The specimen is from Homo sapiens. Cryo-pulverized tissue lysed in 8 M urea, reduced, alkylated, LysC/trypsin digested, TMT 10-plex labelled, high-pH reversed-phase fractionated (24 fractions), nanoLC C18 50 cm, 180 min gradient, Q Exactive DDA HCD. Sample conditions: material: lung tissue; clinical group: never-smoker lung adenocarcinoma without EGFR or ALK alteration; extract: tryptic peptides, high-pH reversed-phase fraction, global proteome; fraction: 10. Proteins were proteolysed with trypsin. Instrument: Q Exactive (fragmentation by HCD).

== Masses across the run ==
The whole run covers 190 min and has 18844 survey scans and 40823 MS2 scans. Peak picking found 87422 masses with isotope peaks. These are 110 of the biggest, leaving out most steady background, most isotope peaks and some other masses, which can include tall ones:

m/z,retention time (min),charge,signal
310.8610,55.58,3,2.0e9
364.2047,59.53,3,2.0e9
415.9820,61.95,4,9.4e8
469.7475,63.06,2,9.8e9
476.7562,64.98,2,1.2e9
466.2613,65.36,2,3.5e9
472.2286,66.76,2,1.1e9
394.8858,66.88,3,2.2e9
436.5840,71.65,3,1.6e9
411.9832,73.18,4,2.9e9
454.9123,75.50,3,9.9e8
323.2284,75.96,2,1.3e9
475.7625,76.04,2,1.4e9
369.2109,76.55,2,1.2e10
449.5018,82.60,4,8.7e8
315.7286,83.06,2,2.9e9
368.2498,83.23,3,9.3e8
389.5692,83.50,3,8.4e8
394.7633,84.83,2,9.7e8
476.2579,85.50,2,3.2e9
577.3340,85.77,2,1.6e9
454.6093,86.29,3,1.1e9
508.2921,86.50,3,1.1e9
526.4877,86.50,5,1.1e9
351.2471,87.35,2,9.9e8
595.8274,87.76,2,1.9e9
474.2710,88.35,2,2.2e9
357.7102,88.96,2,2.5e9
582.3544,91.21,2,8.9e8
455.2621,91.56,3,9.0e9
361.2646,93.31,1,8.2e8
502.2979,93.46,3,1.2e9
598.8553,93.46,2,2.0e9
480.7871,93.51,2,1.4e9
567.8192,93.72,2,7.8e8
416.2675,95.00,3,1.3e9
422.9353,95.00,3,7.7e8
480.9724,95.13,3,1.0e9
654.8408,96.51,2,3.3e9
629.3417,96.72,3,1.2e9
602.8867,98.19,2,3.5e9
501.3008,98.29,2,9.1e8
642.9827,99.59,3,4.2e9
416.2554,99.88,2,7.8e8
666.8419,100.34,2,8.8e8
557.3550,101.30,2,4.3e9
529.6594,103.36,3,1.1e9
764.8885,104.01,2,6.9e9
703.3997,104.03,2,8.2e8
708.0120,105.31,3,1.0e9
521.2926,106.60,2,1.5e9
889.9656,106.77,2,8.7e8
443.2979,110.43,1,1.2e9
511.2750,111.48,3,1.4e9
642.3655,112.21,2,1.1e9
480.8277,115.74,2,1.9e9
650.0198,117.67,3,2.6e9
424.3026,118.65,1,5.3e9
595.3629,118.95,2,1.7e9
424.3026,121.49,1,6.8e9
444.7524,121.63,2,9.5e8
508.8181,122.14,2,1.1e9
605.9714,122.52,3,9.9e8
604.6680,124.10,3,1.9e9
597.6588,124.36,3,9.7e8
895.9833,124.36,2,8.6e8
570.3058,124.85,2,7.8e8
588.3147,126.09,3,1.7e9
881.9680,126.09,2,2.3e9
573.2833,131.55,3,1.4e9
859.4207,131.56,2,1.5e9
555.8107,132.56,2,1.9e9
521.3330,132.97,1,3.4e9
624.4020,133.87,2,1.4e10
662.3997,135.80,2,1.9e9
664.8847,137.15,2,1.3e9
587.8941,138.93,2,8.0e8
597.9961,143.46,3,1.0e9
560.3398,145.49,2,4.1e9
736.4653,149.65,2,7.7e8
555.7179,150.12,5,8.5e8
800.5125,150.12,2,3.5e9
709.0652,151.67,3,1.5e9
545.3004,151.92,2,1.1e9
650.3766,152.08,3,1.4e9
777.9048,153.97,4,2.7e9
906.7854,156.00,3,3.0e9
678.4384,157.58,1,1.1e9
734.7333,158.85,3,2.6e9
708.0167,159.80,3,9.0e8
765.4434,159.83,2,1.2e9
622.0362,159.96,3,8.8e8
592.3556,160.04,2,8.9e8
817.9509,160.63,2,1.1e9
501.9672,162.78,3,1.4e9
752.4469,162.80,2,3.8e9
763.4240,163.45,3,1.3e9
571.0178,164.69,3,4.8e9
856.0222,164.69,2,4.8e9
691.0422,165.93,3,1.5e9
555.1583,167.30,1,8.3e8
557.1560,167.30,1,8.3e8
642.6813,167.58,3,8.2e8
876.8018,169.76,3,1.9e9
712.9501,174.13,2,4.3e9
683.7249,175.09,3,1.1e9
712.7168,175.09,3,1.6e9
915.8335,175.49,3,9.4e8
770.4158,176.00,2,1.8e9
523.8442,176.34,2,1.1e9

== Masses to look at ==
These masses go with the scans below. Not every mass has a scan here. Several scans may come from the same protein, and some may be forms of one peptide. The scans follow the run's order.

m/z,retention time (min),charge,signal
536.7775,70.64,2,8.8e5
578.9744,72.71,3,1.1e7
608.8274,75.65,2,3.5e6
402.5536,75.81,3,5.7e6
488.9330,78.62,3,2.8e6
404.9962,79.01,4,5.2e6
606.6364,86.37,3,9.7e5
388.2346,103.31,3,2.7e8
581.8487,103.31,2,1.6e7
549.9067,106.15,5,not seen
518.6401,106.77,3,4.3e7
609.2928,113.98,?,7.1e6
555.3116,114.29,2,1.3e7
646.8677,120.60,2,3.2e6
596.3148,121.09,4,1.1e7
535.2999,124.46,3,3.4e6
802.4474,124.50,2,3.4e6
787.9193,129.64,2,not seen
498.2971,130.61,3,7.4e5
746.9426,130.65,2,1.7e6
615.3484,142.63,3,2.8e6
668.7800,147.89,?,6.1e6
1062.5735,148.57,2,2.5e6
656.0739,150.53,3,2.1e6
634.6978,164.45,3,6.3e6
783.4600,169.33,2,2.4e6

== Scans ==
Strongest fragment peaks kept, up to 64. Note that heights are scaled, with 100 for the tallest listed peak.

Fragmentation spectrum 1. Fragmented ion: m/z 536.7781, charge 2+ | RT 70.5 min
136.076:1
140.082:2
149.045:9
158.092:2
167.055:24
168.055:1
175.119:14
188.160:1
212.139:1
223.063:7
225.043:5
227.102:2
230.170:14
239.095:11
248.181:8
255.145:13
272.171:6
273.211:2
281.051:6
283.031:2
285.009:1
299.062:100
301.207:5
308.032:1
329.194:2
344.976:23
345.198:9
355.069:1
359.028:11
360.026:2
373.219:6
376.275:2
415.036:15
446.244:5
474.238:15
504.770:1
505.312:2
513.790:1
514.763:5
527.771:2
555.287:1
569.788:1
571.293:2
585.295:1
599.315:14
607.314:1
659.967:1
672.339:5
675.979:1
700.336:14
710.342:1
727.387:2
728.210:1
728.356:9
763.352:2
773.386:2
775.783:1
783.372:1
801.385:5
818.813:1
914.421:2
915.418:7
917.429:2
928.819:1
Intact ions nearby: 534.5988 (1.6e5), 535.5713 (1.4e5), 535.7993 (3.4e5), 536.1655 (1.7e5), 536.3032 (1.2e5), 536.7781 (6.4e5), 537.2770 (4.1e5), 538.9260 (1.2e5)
What each peak is: {"y1 +R": 175.119, "y2 +P": 272.171, "y3 +T": 373.219, "y5 +PE": 599.315, "y6 +E": 728.356, "b1 +(+229.16)-D": 345.198, "b2 +E": 474.238, "b3 +P": 571.293, "b4 +E": 700.336, "b5 +T": 801.385, "y1-NH3": 158.092, "y2-NH3": 255.145, "y6-H2O": 710.342, "b5-H2O": 783.372, "a2": 446.244, "a4": 672.339, "a5": 773.386, "precursor-H2O^2": 527.771, "whole tag": 230.170}
Top hit: (+229.16)-DEPETPR - near certain

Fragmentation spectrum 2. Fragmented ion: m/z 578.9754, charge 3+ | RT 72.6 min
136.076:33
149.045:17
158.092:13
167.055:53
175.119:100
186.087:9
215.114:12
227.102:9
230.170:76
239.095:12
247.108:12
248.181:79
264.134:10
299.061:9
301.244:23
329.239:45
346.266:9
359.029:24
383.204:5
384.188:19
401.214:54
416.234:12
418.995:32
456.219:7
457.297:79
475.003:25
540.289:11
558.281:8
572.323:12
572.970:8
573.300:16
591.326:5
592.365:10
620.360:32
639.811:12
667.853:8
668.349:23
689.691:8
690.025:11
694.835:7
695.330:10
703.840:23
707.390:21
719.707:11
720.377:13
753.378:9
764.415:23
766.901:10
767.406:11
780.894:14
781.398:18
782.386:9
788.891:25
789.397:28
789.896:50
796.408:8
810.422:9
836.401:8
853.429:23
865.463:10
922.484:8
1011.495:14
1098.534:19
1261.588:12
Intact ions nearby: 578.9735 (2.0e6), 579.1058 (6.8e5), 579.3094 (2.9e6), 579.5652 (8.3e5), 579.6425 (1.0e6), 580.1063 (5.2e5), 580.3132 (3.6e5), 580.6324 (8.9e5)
What each peak is: {"y1 +R": 175.119, "y3 +PE": 401.214, "y10^2": 558.281, "y11^2 +Y": 639.811, "y12^2 +Q": 703.840, "b1 +(+229.16)-V": 329.239, "b2 +Q": 457.297, "b3 +Y": 620.360, "b4 +S": 707.390, "b5 +G": 764.415, "b6 +T": 865.463, "b7 +G": 922.484, "b10^2 +QQR": 667.853, "b12^2 +PE": 780.894, "y1-NH3": 158.092, "y3-H2O": 383.204, "y3-NH3": 384.188, "y4-NH3": 540.289, "y5-NH3": 668.349, "y6-NH3": 796.408, "y7-NH3": 853.429, "y9-NH3": 1011.495, "y10-NH3": 1098.534, "y11-NH3": 1261.588, "y12-H2O^2": 694.835, "y12-NH3^2": 695.330, "a1": 301.244, "a3": 592.365, "precursor-H2O^3": 572.970, "precursor-NH3^3": 573.300, "internal GQ": 186.087, "internal PE": 227.102, "immonium Y": 136.076, "whole tag": 230.170, "b12^2 isotope": 781.398}
Top hit: (+229.16)-VQYSGTGQQRPER - near certain

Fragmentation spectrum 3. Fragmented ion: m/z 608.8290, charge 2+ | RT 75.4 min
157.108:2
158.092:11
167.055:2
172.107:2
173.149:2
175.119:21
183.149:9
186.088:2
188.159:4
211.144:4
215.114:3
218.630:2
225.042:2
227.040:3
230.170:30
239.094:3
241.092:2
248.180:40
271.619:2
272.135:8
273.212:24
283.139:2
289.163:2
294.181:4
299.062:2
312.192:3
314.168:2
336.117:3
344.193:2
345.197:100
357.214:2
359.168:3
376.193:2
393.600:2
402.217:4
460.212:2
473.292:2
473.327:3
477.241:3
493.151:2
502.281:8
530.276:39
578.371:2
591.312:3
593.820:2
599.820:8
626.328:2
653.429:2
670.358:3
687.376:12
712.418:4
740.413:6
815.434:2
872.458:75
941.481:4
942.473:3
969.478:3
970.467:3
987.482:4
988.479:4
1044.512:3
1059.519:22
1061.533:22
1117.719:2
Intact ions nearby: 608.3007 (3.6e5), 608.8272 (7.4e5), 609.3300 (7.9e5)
What each peak is: {"y1 +R": 175.119, "y3 +GG": 289.163, "y4 +S": 376.193, "y5 +T": 477.241, "y7 +PI": 687.376, "y7^2": 344.193, "y8 +Q": 815.434, "y9 +G": 872.458, "b1 +(+229.16)-N(+0.98)": 345.197, "b2 +G": 402.217, "b3 +Q": 530.276, "b5 +PI": 740.413, "y1-H2O": 157.108, "y1-NH3": 158.092, "y2-NH3": 215.114, "y3-NH3": 272.135, "y4-NH3": 359.168, "y5-NH3": 460.212, "a3": 502.281, "a5": 712.418, "precursor-H2O^2": 599.820, "internal PI-CO": 183.149, "internal GQ": 186.088, "internal PI": 211.144, "internal GQP": 283.139, "internal PIT-H2O": 294.181, "internal PIT": 312.192, "whole tag": 230.170}
Top hit: (+229.16)-N(+0.98)GQPITSGGR - near certain

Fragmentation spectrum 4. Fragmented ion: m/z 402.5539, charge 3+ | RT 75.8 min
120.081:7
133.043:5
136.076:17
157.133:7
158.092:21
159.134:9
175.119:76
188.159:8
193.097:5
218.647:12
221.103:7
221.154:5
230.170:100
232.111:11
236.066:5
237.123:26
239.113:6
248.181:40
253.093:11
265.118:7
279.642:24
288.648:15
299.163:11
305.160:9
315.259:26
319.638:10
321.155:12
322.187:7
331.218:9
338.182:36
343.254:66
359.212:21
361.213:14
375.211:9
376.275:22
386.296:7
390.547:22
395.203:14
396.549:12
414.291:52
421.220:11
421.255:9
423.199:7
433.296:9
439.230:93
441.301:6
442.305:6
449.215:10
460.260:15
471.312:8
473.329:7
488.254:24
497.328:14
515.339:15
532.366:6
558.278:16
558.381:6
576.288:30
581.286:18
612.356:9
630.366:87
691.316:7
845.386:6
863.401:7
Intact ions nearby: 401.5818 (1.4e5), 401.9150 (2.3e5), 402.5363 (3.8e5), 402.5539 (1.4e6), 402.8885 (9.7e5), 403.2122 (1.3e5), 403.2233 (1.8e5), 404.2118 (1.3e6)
What each peak is: {"y1 +R": 175.119, "y2 +Y": 338.182, "y3 +T": 439.230, "y4 +H": 576.288, "y4^2": 288.648, "y5 +D": 691.316, "y7 +AT": 863.401, "b1 +(+229.16)-I": 343.254, "b2 +A": 414.291, "b3 +T": 515.339, "b4 +D": 630.366, "y1-NH3": 158.092, "y2-NH3": 321.155, "y3-H2O": 421.220, "y4-H2O": 558.278, "y4-H2O^2": 279.642, "y7-H2O": 845.386, "y7-H2O^2": 423.199, "b3-H2O": 497.328, "b4-H2O": 612.356, "b5-H2O^2": 375.211, "a1": 315.259, "a2": 386.296, "precursor-H2O^3": 396.549, "internal HT-H2O": 221.103, "internal TY-CO": 237.123, "internal HT": 239.113, "internal DH": 253.093, "internal TY": 265.118, "immonium Y": 136.076, "whole tag": 230.170}
Top hit: (+229.16)-IATDHTYR - near certain

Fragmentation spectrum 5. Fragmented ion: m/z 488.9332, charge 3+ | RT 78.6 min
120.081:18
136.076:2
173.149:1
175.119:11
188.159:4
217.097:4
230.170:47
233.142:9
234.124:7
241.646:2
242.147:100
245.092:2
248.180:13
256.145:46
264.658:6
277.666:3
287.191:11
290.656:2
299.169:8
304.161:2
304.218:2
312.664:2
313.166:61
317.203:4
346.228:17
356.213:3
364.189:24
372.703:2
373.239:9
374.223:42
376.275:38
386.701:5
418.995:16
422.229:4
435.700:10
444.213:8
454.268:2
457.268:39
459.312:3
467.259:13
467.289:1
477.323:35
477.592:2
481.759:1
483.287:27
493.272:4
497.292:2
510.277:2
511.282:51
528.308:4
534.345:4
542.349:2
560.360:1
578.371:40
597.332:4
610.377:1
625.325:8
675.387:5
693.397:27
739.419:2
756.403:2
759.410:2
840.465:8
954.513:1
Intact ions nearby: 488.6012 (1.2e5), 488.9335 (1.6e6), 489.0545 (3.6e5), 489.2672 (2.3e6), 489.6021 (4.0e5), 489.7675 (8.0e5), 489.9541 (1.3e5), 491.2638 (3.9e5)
What each peak is: {"y1 +K(+229.16)": 376.275, "y2 +T": 477.323, "y3 +T": 578.371, "y4 +D": 693.397, "y5 +F": 840.465, "y6 +N": 954.513, "b1 +(+229.16)-G": 287.191, "b2 +S": 374.223, "b3 +H": 511.282, "b3^2": 256.145, "b4 +N": 625.325, "b4^2": 313.166, "b5^2 +F": 386.701, "b6^2 +D": 444.213, "y2-H2O": 459.312, "y3-H2O": 560.360, "y4-H2O": 675.387, "b2-H2O": 356.213, "b3-H2O": 493.272, "b4-H2O^2": 304.161, "b6-NH3^2": 435.700, "a2": 346.228, "a3": 483.287, "a4": 597.332, "immonium F": 120.081, "whole tag": 230.170}
Top hit: (+229.16)-GSHNFDTTK(+229.16) - near certain

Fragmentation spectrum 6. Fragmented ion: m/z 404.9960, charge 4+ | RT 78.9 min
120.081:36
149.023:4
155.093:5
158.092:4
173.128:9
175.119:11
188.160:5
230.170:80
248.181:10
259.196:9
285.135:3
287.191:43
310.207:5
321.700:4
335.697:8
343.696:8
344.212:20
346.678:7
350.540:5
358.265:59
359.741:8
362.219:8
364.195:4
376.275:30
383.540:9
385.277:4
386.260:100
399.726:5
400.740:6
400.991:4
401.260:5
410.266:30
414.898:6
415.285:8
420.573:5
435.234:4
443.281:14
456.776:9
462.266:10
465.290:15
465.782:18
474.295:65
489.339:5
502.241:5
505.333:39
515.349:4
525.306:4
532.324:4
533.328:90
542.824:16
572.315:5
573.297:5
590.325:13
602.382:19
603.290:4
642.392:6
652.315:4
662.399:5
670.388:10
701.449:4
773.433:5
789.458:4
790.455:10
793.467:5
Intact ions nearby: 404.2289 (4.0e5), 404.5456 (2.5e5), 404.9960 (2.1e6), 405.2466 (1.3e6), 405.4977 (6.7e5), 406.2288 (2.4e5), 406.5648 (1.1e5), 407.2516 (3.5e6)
What each peak is: {"y1 +K(+229.16)": 376.275, "y3^2 +SR": 310.207, "y4^2 +V": 359.741, "y5^2 +T": 410.266, "y6^2 +Q": 474.295, "y7^2 +H": 542.824, "y7^3": 362.219, "b1 +(+229.16)-G": 287.191, "b2 +V": 386.260, "b3 +F": 533.328, "b4 +H": 670.388, "b4^2": 335.697, "b5^2 +Q": 399.726, "y2-NH3": 515.349, "y3-NH3": 602.382, "y4-NH3": 701.449, "y5-H2O^2": 401.260, "y6-H2O^2": 465.290, "y6-NH3^2": 465.782, "a1": 259.196, "a2": 358.265, "a3": 505.333, "a4": 642.392, "precursor-NH3^4": 400.740, "internal FH": 285.135, "immonium F": 120.081, "whole tag": 230.170, "precursor-NH3^4 isotope": 400.991}
Top hit: (+229.16)-GVFHQTVSRK(+229.16) - near certain

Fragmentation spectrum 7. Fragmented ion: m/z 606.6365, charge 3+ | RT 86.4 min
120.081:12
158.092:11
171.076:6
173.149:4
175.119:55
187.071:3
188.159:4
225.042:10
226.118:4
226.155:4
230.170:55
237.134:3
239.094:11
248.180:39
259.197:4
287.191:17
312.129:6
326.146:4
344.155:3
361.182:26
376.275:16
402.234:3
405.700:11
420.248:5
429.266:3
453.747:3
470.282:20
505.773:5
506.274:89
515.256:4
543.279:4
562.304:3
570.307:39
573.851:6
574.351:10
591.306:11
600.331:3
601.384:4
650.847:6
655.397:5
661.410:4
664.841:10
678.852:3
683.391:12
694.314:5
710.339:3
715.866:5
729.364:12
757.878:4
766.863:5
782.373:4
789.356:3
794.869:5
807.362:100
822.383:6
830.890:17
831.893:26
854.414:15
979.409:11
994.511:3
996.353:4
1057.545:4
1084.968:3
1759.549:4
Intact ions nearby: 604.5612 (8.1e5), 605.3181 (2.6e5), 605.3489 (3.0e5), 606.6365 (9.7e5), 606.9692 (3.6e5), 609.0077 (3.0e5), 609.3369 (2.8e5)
What each peak is: {"y1 +R": 175.119, "y3 +GE": 361.182, "y6 +GFE": 694.314, "y7 +P(+15.99)": 807.362, "y9 +GD": 979.409, "b1 +(+229.16)-G": 287.191, "b4 +P(+15.99)P(+15.99)G": 570.307, "b5 +L": 683.391, "b6^2 +R": 420.248, "b8^2 +GD": 506.274, "b10^2 +P(+15.99)G": 591.306, "b11^2 +F": 664.841, "b12^2 +E": 729.364, "b13^2 +G": 757.878, "y1-NH3": 158.092, "y3-NH3": 344.155, "y7-H2O": 789.356, "b8-NH3": 994.511, "a1": 259.197, "a5": 655.397, "internal P(+15.99)G": 171.076, "internal EG": 187.071, "immonium F": 120.081, "whole tag": 230.170}
Top hit: (+229.16)-GP(+15.99)P(+15.99)GLRGDP(+15.99)GFEGER - likely

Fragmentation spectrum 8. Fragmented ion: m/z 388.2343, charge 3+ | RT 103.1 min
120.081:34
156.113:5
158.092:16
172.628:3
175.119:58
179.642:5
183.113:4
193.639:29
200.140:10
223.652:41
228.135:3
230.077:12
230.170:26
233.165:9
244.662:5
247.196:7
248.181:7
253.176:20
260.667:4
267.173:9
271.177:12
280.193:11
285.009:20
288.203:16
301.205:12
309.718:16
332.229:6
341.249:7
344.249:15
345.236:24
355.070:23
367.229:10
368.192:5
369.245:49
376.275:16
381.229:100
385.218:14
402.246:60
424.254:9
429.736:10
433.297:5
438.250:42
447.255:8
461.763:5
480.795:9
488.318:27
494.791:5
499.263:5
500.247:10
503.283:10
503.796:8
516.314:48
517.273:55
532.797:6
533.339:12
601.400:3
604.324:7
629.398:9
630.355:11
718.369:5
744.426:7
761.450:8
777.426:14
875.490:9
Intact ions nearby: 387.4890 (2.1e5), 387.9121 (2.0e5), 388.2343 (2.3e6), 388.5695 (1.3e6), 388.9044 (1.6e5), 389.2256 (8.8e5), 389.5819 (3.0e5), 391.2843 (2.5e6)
What each peak is: {"y1 +R": 175.119, "y2 +L": 288.203, "y3 +N": 402.246, "y4 +D": 517.273, "y5 +I": 630.355, "y6 +F": 777.426, "b1^2 +(+229.16)-R": 193.639, "b2 +F": 533.339, "b2^2": 267.173, "b4 +ID": 761.450, "b4^2": 381.229, "b5 +N": 875.490, "b5^2": 438.250, "b6^2 +L": 494.791, "y1-NH3": 158.092, "y2-NH3": 271.177, "y3-NH3": 385.218, "y4-H2O": 499.263, "y4-NH3": 500.247, "b2-NH3": 516.314, "b3-NH3": 629.398, "b4-NH3": 744.426, "b5-NH3^2": 429.736, "internal NL-CO": 200.140, "internal NL": 228.135, "internal DN": 230.077, "immonium F": 120.081, "whole tag": 230.170}
Top hit: (+229.16)-RFIDNLR - near certain

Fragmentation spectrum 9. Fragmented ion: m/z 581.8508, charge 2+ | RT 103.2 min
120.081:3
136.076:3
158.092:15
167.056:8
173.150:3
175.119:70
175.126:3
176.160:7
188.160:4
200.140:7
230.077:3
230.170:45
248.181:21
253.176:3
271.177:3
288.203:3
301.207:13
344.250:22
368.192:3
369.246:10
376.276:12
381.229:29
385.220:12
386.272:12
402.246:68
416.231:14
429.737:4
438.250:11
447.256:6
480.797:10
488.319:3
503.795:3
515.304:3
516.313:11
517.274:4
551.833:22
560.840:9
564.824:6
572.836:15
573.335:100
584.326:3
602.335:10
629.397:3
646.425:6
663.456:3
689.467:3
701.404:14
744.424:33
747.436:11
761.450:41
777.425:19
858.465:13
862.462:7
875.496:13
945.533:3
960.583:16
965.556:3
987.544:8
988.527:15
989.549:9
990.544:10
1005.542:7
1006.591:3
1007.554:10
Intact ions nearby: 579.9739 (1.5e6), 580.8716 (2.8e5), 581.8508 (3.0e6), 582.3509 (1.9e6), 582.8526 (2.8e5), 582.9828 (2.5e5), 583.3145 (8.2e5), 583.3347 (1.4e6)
Same neutral mass as scan 8, at another charge and at about the same time. Recurring here: that scan's b4^2, b5, b5^2, y1, y2, y3, y4 and y6.
What each peak is: {"y1 +R": 175.119, "y2 +L": 288.203, "y3 +N": 402.246, "y4 +D": 517.274, "y6 +FI": 777.425, "b1 +(+229.16)-R": 386.272, "b3 +FI": 646.425, "b4 +D": 761.450, "b4^2": 381.229, "b5 +N": 875.496, "b5^2": 438.250, "y1-NH3": 158.092, "y2-NH3": 271.177, "y3-NH3": 385.220, "b2-NH3": 516.313, "b3-NH3": 629.397, "b4-NH3": 744.424, "b5-NH3": 858.465, "b5-NH3^2": 429.737, "precursor-NH3^2": 573.335, "internal DN": 230.077, "immonium F": 120.081, "whole tag": 230.170}
Top hit: (+229.16)-RFIDNLR - very likely

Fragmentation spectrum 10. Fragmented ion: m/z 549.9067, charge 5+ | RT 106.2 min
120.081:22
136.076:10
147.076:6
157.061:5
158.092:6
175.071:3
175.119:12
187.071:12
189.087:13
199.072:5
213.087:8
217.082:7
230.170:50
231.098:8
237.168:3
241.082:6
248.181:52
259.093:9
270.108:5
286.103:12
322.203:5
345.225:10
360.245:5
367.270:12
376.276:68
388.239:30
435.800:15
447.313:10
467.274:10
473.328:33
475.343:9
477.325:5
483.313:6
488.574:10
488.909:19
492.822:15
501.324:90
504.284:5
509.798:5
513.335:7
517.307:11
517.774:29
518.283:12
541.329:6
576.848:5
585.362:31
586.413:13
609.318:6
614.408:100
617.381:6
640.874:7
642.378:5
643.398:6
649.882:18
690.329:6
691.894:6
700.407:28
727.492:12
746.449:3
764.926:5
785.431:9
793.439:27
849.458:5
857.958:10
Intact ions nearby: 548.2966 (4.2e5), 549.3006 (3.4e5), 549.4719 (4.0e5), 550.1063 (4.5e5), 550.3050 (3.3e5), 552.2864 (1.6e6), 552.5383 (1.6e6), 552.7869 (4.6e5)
What each peak is: {"y1 +K(+229.16)": 376.276, "y2^2 +K(+229.16)": 367.270, "y3^2 +H": 435.800, "y4^2 +N": 492.822, "y6^2 +AN": 585.362, "y7^2 +E": 649.882, "y8^2 +T": 700.407, "y8^3": 467.274, "y9^2 +E": 764.926, "y10^2 +G": 793.439, "y11^2 +E": 857.958, "b2 +(+229.16)-GT": 388.239, "b3 +I": 501.324, "b4 +L": 614.408, "b5 +I": 727.492, "y5-NH3^2": 541.329, "y6-NH3^2": 576.848, "y7-H2O^2": 640.874, "y8-NH3^2": 691.894, "b3-H2O": 483.313, "a2": 360.245, "a3": 473.328, "a4": 586.413, "internal SS-CO": 147.076, "internal SS-H2O": 157.061, "internal SS": 175.071, "internal EG": 187.071, "internal SE-CO": 189.087, "internal SE-H2O": 199.072, "internal ET-H2O": 213.087, "internal SE": 217.082, "internal ET": 231.098, "internal EE-H2O": 241.082, "internal EE": 259.093, "whole tag": 230.170}
Top hit: (+229.16)-GTILISSEEGETEANNHK(+229.16)K(+229.16) at M+1 - near certain

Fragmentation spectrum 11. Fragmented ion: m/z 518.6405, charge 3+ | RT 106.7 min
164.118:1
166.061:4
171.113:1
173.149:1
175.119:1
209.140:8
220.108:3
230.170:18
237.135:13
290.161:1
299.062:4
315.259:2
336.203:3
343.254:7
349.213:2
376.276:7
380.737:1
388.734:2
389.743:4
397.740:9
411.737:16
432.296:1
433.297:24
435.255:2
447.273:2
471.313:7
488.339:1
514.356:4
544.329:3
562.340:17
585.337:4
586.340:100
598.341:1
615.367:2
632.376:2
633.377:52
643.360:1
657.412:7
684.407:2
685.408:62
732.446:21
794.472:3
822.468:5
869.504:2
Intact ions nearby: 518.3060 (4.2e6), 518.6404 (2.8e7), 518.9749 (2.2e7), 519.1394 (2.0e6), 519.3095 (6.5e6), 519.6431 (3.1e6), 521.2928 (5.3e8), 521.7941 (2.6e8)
What each peak is: {"y1 +K(+229.16)": 376.276, "y2 +G": 433.297, "y3 +E": 562.340, "y4 +A": 633.377, "y5 +V": 732.446, "y6 +H": 869.504, "y6^2": 435.255, "b1 +(+229.16)-L": 343.254, "b2 +Q": 471.313, "b3 +D": 586.340, "b4 +V": 685.408, "b5 +H": 822.468, "b5^2": 411.737, "y3-H2O": 544.329, "y4-H2O": 615.367, "a1": 315.259, "a4": 657.412, "a5": 794.472, "internal VA": 171.113, "internal VH-CO": 209.140, "internal VH": 237.135, "internal VHV": 336.203, "whole tag": 230.170}
Top hit: (+229.16)-LQDVHVAEGK(+229.16) - near certain

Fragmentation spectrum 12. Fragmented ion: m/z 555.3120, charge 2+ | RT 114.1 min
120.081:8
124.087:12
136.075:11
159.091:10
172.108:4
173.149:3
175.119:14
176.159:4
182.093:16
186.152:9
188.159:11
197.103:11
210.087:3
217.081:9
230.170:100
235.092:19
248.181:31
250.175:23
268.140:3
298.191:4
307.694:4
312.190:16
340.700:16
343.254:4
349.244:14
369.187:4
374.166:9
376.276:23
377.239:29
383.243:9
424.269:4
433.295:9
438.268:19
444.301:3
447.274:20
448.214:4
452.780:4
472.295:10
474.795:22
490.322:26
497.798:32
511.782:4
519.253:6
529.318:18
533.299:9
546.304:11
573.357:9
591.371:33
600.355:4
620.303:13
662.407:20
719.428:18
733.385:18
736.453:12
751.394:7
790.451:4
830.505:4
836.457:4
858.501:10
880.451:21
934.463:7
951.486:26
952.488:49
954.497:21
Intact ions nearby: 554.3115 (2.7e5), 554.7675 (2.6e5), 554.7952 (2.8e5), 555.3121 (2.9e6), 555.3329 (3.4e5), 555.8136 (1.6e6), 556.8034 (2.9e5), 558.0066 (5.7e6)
What each peak is: {"y2 +TD": 235.092, "y4 +GR": 448.214, "y5 +A": 519.253, "y6 +T": 620.303, "y7 +L": 733.385, "b1 +(+229.16)-F": 377.239, "b2 +L": 490.322, "b3 +T": 591.371, "b4 +A": 662.407, "b5 +G": 719.428, "b6^2 +R": 438.268, "y2-H2O": 217.081, "y3-NH3": 374.166, "b3-H2O": 573.357, "b6-NH3": 858.501, "a1": 349.244, "precursor-H2O^2": 546.304, "immonium F": 120.081, "whole tag": 230.170}
Top hit: (+229.16)-FLTAGRTD - near certain

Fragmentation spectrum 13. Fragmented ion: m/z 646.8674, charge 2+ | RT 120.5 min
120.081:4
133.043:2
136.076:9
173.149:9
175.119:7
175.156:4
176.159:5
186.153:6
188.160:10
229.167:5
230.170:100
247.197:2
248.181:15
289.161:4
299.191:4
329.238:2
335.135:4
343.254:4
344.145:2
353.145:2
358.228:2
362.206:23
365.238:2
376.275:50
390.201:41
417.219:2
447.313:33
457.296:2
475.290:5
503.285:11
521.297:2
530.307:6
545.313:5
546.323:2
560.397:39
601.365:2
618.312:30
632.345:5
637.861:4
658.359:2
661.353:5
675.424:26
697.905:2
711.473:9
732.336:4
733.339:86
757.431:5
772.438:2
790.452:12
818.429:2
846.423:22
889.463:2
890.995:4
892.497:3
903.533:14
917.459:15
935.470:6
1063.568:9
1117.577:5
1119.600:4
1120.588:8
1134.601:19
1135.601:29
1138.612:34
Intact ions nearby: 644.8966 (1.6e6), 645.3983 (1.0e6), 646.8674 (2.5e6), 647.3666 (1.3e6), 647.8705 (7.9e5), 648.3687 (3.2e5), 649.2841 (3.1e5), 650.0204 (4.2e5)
What each peak is: {"y1 +K(+229.16)": 376.275, "y2 +A": 447.313, "y3 +I": 560.397, "y4 +D": 675.424, "y5 +D": 790.452, "y6 +L": 903.533, "b1 +(+229.16)-C(+57.02)": 390.201, "b2 +L": 503.285, "b3 +D": 618.312, "b4 +D": 733.339, "b5 +I": 846.423, "b6 +A": 917.459, "y5-H2O": 772.438, "a1": 362.206, "a2": 475.290, "a5": 818.429, "a6": 889.463, "precursor-H2O^2": 637.861, "internal LDD": 344.145, "immonium C(cam)": 133.043, "whole tag": 230.170}
Top hit: (+229.16)-C(+57.02)LDDIAK(+229.16) - near certain

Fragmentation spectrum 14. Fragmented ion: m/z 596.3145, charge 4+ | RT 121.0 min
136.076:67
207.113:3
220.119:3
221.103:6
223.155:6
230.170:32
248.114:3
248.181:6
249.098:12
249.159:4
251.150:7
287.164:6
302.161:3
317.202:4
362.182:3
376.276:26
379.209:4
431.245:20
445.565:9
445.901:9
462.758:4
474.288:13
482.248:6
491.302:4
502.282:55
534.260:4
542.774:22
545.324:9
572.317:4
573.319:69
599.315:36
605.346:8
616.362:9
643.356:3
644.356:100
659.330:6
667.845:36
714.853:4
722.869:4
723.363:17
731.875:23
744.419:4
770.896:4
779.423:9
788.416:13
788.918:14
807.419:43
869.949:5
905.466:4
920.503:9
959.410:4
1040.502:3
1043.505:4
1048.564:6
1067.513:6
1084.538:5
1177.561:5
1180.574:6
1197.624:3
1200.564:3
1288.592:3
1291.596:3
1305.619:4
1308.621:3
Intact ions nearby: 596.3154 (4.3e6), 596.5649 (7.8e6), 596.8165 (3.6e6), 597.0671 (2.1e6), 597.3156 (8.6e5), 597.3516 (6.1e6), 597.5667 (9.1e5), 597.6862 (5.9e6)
What each peak is: {"y1 +K(+229.16)": 376.276, "y2 +D": 491.302, "y3 +N": 605.346, "y5^2 +YR": 462.758, "y6 +C(+57.02)": 1084.538, "y6^2": 542.774, "y6^3": 362.182, "y7 +L": 1197.624, "y7^2": 599.315, "y8^2 +H": 667.845, "y8^3": 445.565, "y9^2 +Q": 731.875, "y10^2 +L": 788.416, "y11^2 +Y": 869.949, "y12^2 +A": 905.466, "b1 +(+229.16)-S": 317.202, "b2 +N": 431.245, "b3 +A": 502.282, "b4 +A": 573.319, "b5 +A": 644.356, "b6 +Y": 807.419, "b7 +L": 920.503, "b8 +Q": 1048.564, "y4-NH3": 744.419, "y6-NH3": 1067.513, "y6-NH3^2": 534.260, "y8-NH3^2": 659.330, "y9-H2O^2": 722.869, "y9-NH3^2": 723.363, "a3": 474.288, "a4": 545.324, "a5": 616.362, "a6": 779.423, "internal HL-CO": 223.155, "internal HL": 251.150, "internal LQH": 379.209, "immonium Y": 136.076, "whole tag": 230.170, "y8^3 isotope": 445.901, "y10^2 isotope": 788.918}
Top hit: (+229.16)-SNAAAYLQHLC(+57.02)YRNDK(+229.16) - near certain

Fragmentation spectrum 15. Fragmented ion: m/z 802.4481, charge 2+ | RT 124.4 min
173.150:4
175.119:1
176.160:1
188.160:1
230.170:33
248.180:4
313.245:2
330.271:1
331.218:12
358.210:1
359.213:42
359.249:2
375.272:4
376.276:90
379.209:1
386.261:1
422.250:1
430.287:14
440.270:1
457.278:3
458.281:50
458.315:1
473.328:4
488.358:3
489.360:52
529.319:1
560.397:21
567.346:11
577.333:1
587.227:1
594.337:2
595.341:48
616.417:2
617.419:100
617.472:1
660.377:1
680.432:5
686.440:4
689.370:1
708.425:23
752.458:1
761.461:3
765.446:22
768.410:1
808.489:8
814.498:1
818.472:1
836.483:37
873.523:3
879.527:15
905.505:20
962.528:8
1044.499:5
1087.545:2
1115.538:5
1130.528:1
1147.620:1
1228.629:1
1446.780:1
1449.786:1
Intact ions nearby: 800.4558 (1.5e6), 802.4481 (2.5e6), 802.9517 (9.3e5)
What each peak is: {"y1 +K(+229.16)": 376.276, "y2 +L": 489.360, "y3 +A": 560.397, "y4 +G": 617.419, "y5 +C(+47.98)": 768.410, "b1 +(+229.16)-E": 359.213, "b2 +V": 458.281, "b3 +H": 595.341, "b4 +L": 708.425, "b5 +G": 765.446, "b6 +A": 836.483, "b8 +C(+47.98)G": 1044.499, "b9 +A": 1115.538, "b10 +L": 1228.629, "y1-NH3": 359.249, "b2-H2O": 440.270, "b3-H2O": 577.333, "b6-H2O": 818.472, "a1": 331.218, "a2": 430.287, "a3": 567.346, "a4": 680.432, "a6": 808.489, "a9": 1087.545, "internal HLGA": 379.209, "whole tag": 230.170}
Top hit: (+229.16)-EVHLGAC(+47.98)GALK(+229.16) - very likely

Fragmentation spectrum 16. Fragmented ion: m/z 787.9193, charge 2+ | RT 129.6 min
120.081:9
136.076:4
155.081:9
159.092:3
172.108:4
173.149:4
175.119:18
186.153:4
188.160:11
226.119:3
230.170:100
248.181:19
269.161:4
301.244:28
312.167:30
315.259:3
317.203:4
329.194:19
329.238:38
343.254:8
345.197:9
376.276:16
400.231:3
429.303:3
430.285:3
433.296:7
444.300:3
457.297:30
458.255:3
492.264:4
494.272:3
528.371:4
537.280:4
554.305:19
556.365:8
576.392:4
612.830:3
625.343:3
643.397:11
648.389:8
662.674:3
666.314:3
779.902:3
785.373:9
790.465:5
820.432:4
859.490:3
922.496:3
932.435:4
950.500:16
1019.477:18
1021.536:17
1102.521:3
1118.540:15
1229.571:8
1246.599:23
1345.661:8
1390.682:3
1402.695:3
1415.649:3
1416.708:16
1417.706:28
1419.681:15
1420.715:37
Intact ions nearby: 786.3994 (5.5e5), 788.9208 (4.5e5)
What each peak is: {"y1 +R": 175.119, "y3 +PG": 329.194, "y4 +A": 400.231, "y6 +PG": 554.305, "y7 +A": 625.343, "y8 +C(+57.02)": 785.373, "y9 +F": 932.435, "y10 +S": 1019.477, "y11 +V": 1118.540, "y12 +Q": 1246.599, "b1 +(+229.16)-V": 329.238, "b2 +Q": 457.297, "b3 +V": 556.365, "b4 +S": 643.397, "b5 +F": 790.465, "b6 +C(+57.02)": 950.500, "b7 +A": 1021.536, "y3-NH3": 312.167, "y6-NH3": 537.280, "y12-NH3": 1229.571, "a1": 301.244, "a2": 429.303, "a3": 528.371, "a6": 922.496, "internal PG": 155.081, "internal APG": 226.119, "immonium F": 120.081, "whole tag": 230.170}
Top hit: (+229.16)-VQVSFC(+57.02)APGAPGR - near certain

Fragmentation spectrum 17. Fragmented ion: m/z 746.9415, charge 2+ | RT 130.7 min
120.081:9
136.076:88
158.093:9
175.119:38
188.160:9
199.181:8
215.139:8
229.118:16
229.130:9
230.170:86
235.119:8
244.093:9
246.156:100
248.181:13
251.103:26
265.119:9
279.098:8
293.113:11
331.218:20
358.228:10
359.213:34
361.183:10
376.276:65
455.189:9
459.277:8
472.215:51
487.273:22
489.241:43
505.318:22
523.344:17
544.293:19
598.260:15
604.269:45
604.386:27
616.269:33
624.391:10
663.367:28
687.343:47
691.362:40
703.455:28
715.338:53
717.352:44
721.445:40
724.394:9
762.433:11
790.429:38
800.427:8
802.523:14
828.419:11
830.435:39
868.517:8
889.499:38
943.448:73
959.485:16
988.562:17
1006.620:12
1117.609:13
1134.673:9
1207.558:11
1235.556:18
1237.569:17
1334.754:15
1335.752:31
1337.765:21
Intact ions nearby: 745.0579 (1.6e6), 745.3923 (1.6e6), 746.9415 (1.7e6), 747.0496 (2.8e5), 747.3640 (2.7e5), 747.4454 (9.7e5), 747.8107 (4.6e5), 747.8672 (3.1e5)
What each peak is: {"y1 +K(+229.16)": 376.276, "y2 +E": 505.318, "y3 +V": 604.386, "y4 +V": 703.455, "y5 +V": 802.523, "y7 +GF": 1006.620, "y8 +Q": 1134.673, "b1 +(+229.16)-E": 359.213, "b2 +Q": 487.273, "b3 +G": 544.293, "b4 +F": 691.362, "b5 +V": 790.429, "b6 +V": 889.499, "b7 +V": 988.562, "b8 +E": 1117.609, "a1": 331.218, "a2": 459.277, "a4": 663.367, "a5": 762.433, "immonium F": 120.081, "whole tag": 230.170}
Top hit: (+229.16)-EQGFVVVEK(+229.16) - near certain

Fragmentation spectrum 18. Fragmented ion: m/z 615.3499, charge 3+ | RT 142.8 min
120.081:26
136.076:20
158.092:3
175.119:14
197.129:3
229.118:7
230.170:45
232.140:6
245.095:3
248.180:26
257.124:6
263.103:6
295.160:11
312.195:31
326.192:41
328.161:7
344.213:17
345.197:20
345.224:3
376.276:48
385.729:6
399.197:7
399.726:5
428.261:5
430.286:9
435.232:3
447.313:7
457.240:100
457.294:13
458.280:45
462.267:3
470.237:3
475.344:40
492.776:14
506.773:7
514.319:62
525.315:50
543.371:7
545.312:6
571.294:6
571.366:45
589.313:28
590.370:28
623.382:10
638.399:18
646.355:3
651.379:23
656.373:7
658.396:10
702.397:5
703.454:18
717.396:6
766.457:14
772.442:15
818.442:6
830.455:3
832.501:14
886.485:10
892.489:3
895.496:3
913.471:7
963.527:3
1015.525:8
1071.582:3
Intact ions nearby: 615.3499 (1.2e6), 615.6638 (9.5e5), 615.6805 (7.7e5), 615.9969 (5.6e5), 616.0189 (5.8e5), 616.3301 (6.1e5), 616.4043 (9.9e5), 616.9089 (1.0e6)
What each peak is: {"y1 +K(+229.16)": 376.276, "y2 +V": 475.344, "y3 +D": 590.370, "y4 +I": 703.454, "y5 +E": 832.501, "b1 +(+229.16)-N": 344.213, "b2 +I": 457.294, "b3 +G": 514.319, "b4 +H": 651.379, "b4^2": 326.192, "b5^2 +F": 399.726, "b6 +D": 913.471, "b6^2": 457.240, "b7^2 +V": 506.773, "b8^2 +E": 571.294, "a4": 623.382, "internal VE": 229.118, "internal FD": 263.103, "immonium F": 120.081, "whole tag": 230.170}
Top hit: (+229.16)-NIGHFDVEIDVK(+229.16) - near certain

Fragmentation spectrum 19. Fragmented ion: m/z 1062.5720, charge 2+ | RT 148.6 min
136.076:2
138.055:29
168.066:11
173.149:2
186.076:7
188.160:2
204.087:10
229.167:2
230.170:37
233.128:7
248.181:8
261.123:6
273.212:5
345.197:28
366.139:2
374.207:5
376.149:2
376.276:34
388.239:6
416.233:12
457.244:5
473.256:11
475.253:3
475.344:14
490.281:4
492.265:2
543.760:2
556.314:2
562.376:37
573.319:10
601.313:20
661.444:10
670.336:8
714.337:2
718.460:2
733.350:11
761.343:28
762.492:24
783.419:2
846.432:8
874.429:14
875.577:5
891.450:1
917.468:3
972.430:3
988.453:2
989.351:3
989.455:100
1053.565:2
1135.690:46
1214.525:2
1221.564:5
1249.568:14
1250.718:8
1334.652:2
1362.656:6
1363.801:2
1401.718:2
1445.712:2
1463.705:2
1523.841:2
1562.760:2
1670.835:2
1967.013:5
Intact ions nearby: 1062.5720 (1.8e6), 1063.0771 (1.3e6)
What each peak is: {"y1 +K(+229.16)": 376.276, "y2 +V": 475.344, "y3 +S": 562.376, "y4 +V": 661.444, "y5 +T": 762.492, "y6 +I": 875.577, "y8 +PY": 1135.690, "y9 +D": 1250.718, "y10 +I": 1363.801, "y11 +C(+57.02)": 1523.841, "b1 +(+229.16)-D": 345.197, "b2 +A": 416.233, "b3 +G": 473.256, "b4 +Q": 601.313, "b5 +C(+57.02)": 761.343, "b6 +I": 874.429, "b7 +D": 989.455, "b9 +PY": 1249.568, "b10 +I": 1362.656, "b11 +T": 1463.705, "b12 +V": 1562.760, "b7-NH3": 972.430, "a2": 388.239, "a4": 573.319, "a5": 733.350, "a6": 846.432, "a10": 1334.652, "precursor-H2O^2": 1053.565, "internal PY-CO": 233.128, "internal PY": 261.123, "internal PYI": 374.207, "internal DPY": 376.149, "internal PYIT": 475.253, "immonium Y": 136.076, "whole tag": 230.170}
Top hit: (+229.16)-DAGQC(+57.02)IDPYITVSVK(+229.16) - near certain

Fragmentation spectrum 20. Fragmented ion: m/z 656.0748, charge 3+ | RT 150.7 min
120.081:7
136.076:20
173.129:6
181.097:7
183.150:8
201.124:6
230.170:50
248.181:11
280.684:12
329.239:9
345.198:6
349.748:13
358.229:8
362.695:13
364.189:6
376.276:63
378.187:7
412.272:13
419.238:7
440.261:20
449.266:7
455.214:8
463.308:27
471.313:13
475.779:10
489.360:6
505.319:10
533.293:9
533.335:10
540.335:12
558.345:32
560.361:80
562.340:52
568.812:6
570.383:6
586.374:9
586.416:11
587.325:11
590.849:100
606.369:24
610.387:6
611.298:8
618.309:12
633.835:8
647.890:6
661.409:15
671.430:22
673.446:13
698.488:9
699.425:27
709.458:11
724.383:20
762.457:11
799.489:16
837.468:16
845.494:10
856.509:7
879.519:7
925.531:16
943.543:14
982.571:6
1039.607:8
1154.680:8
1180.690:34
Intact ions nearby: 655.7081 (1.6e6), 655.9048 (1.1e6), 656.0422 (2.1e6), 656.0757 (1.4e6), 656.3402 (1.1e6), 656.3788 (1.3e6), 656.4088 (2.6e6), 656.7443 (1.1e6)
What each peak is: {"y1 +K(+229.16)": 376.276, "y2 +S": 463.308, "y3 +P": 560.361, "y3^2": 280.684, "y4 +L": 673.446, "b5^2": 412.272, "b7^2 +IE": 533.335, "b8 +D": 1180.690, "b8^2": 590.849, "b3-NH3": 610.387, "b4-NH3": 709.458, "internal PIED": 455.214, "whole tag": 230.170}
Top hit: (+229.16)-RIQVPIEDILPSK(+229.16) - near certain

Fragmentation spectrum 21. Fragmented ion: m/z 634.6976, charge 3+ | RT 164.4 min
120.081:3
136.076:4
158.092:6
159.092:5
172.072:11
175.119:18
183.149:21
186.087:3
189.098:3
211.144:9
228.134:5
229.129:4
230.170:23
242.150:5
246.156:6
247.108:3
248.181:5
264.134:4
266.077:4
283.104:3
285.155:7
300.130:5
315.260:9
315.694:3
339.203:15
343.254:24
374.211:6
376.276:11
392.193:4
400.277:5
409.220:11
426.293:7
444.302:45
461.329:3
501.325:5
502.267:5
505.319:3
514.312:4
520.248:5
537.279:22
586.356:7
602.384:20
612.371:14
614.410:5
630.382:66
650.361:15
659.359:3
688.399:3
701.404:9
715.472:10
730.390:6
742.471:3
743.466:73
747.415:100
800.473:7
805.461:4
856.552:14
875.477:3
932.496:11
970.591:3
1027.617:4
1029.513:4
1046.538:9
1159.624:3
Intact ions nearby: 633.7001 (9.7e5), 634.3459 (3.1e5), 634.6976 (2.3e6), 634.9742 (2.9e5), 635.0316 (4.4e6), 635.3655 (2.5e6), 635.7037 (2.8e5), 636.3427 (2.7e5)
What each peak is: {"y1 +R": 175.119, "y2 +A": 246.156, "y3 +Y": 409.220, "y4 +Q": 537.279, "y5 +I": 650.361, "y6 +P": 747.415, "y6^2": 374.211, "y7 +Q": 875.477, "y8 +G": 932.496, "y9 +N": 1046.538, "y10 +L": 1159.624, "b1 +(+229.16)-I": 343.254, "b2 +T": 444.302, "b3 +W": 630.382, "b4 +L": 743.466, "b5 +L": 856.552, "b6 +N": 970.591, "b7 +G": 1027.617, "y1-NH3": 158.092, "y2-NH3": 229.129, "y3-NH3": 392.193, "y4-NH3": 520.248, "y6-NH3": 730.390, "y9-NH3": 1029.513, "b2-H2O": 426.293, "b3-H2O": 612.371, "a1": 315.260, "a3": 602.384, "a4": 715.472, "internal NG": 172.072, "internal PI-CO": 183.149, "internal GQ": 186.087, "internal PI": 211.144, "internal LN": 228.134, "internal IQ": 242.150, "internal LNG": 285.155, "internal NGQ": 300.130, "internal QPI": 339.203, "internal PIQY": 502.267, "immonium Y": 136.076, "immonium W": 159.092, "whole tag": 230.170}
Top hit: (+229.16)-ITWLLNGQPIQYAR - near certain

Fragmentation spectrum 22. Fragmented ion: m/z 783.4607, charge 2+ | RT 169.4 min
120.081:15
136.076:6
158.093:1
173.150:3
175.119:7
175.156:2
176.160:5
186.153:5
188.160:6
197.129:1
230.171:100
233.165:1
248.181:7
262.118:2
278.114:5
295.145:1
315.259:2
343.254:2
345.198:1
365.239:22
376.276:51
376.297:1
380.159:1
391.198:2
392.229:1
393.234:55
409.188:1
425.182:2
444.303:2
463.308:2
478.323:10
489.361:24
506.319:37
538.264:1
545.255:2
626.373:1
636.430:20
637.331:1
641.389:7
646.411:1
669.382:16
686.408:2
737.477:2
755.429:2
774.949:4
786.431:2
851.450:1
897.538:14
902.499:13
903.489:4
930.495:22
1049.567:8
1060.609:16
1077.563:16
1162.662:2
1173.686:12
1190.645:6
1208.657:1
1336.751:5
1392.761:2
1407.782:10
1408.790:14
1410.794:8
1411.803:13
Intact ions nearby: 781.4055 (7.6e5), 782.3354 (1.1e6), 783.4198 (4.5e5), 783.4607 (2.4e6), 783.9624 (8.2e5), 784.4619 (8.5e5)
What each peak is: {"y1 +K(+229.16)": 376.276, "y2 +L": 489.361, "y3 +F": 636.430, "y5 +NF": 897.538, "y6 +Y": 1060.609, "y7 +L": 1173.686, "b1 +(+229.16)-Y": 393.234, "b2 +L": 506.319, "b3 +Y": 669.382, "b5 +NF": 930.495, "b6 +F": 1077.563, "b7 +L": 1190.645, "a1": 365.239, "a2": 478.323, "a3": 641.389, "a5": 902.499, "a6": 1049.567, "precursor-NH3^2": 774.949, "internal NF": 262.118, "internal YN": 278.114, "internal FF": 295.145, "internal LYN": 391.198, "internal NFF": 409.188, "internal YNF": 425.182, "internal LYNF": 538.264, "immonium F": 120.081, "immonium Y": 136.076, "whole tag": 230.171}
Top hit: (+229.16)-YLYNFFLK(+229.16) - near certain

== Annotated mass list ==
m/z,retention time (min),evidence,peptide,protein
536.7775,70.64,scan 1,(+229.16)-DEPETPR,COL6A1
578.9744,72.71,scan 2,(+229.16)-VQYSGTGQQRPER,COL6A1
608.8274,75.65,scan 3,(+229.16)-N(+0.98)GQPITSGGR,MYLK
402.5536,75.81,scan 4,(+229.16)-IATDHTYR,COL6A1
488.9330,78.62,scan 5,(+229.16)-GSHNFDTTK(+229.16),COL6A1
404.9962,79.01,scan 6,(+229.16)-GVFHQTVSRK(+229.16),COL6A1
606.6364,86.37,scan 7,(+229.16)-GP(+15.99)P(+15.99)GLRGDP(+15.99)GFEGER (uncertain),"COL6A1, if the peptide is right"
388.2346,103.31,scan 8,(+229.16)-RFIDNLR,COL6A1
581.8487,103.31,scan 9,(+229.16)-RFIDNLR,COL6A1
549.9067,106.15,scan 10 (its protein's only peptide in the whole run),(+229.16)-GTILISSEEGETEANNHK(+229.16)K(+229.16) at M+1,UBA2 (rests on one peptide)
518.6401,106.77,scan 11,(+229.16)-LQDVHVAEGK(+229.16),MYLK
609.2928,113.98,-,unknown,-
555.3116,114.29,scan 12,(+229.16)-FLTAGRTD,COL6A1
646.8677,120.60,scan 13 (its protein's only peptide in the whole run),(+229.16)-C(+57.02)LDDIAK(+229.16),SETDB1 (rests on one peptide)
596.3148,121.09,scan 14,(+229.16)-SNAAAYLQHLC(+57.02)YRNDK(+229.16),CTNND1
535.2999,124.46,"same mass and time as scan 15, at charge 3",(+229.16)-EVHLGAC(+47.98)GALK(+229.16),CTNND1
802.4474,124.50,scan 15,(+229.16)-EVHLGAC(+47.98)GALK(+229.16),CTNND1
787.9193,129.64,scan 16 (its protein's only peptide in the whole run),(+229.16)-VQVSFC(+57.02)APGAPGR,RAVER2 (rests on one peptide)
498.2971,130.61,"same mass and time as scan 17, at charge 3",(+229.16)-EQGFVVVEK(+229.16),NCOA7
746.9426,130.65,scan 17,(+229.16)-EQGFVVVEK(+229.16),NCOA7
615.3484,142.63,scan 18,(+229.16)-NIGHFDVEIDVK(+229.16),AHCY
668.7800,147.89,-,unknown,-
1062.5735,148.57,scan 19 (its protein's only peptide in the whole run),(+229.16)-DAGQC(+57.02)IDPYITVSVK(+229.16),AIDA (rests on one peptide)
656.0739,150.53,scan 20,(+229.16)-RIQVPIEDILPSK(+229.16),NCOA7
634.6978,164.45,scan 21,(+229.16)-ITWLLNGQPIQYAR,MYLK
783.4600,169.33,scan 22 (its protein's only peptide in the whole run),(+229.16)-YLYNFFLK(+229.16),TBCK (rests on one peptide)

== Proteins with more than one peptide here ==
- Scans 1, 2, 4, 5, 6, 8, 9 and 12: 7 peptides of Collagen alpha-1(VI) chain (COL6A1, P12109). These scans cover residues 21-27, 68-74, 203-210, 841-849, 859-866, 876-888 and 1015-1024 of its 1028 residues. Scan 7 may belong here too.
- Scans 3, 11 and 21: 3 peptides of Myosin light chain kinase, smooth muscle (MYLK, Q15746). These scans cover residues 69-78, 545-558 and 1104-1113 of its 1914 residues.
- Scans 14 and 15: 2 peptides of Catenin delta-1 (CTNND1, O60716). These scans cover residues 384-399 and 423-433 of its 968 residues.
- Scans 17 and 20: 2 peptides of Nuclear receptor coactivator 7 (NCOA7, Q8NI08). These scans cover residues 636-648 and 721-729 of its 942 residues.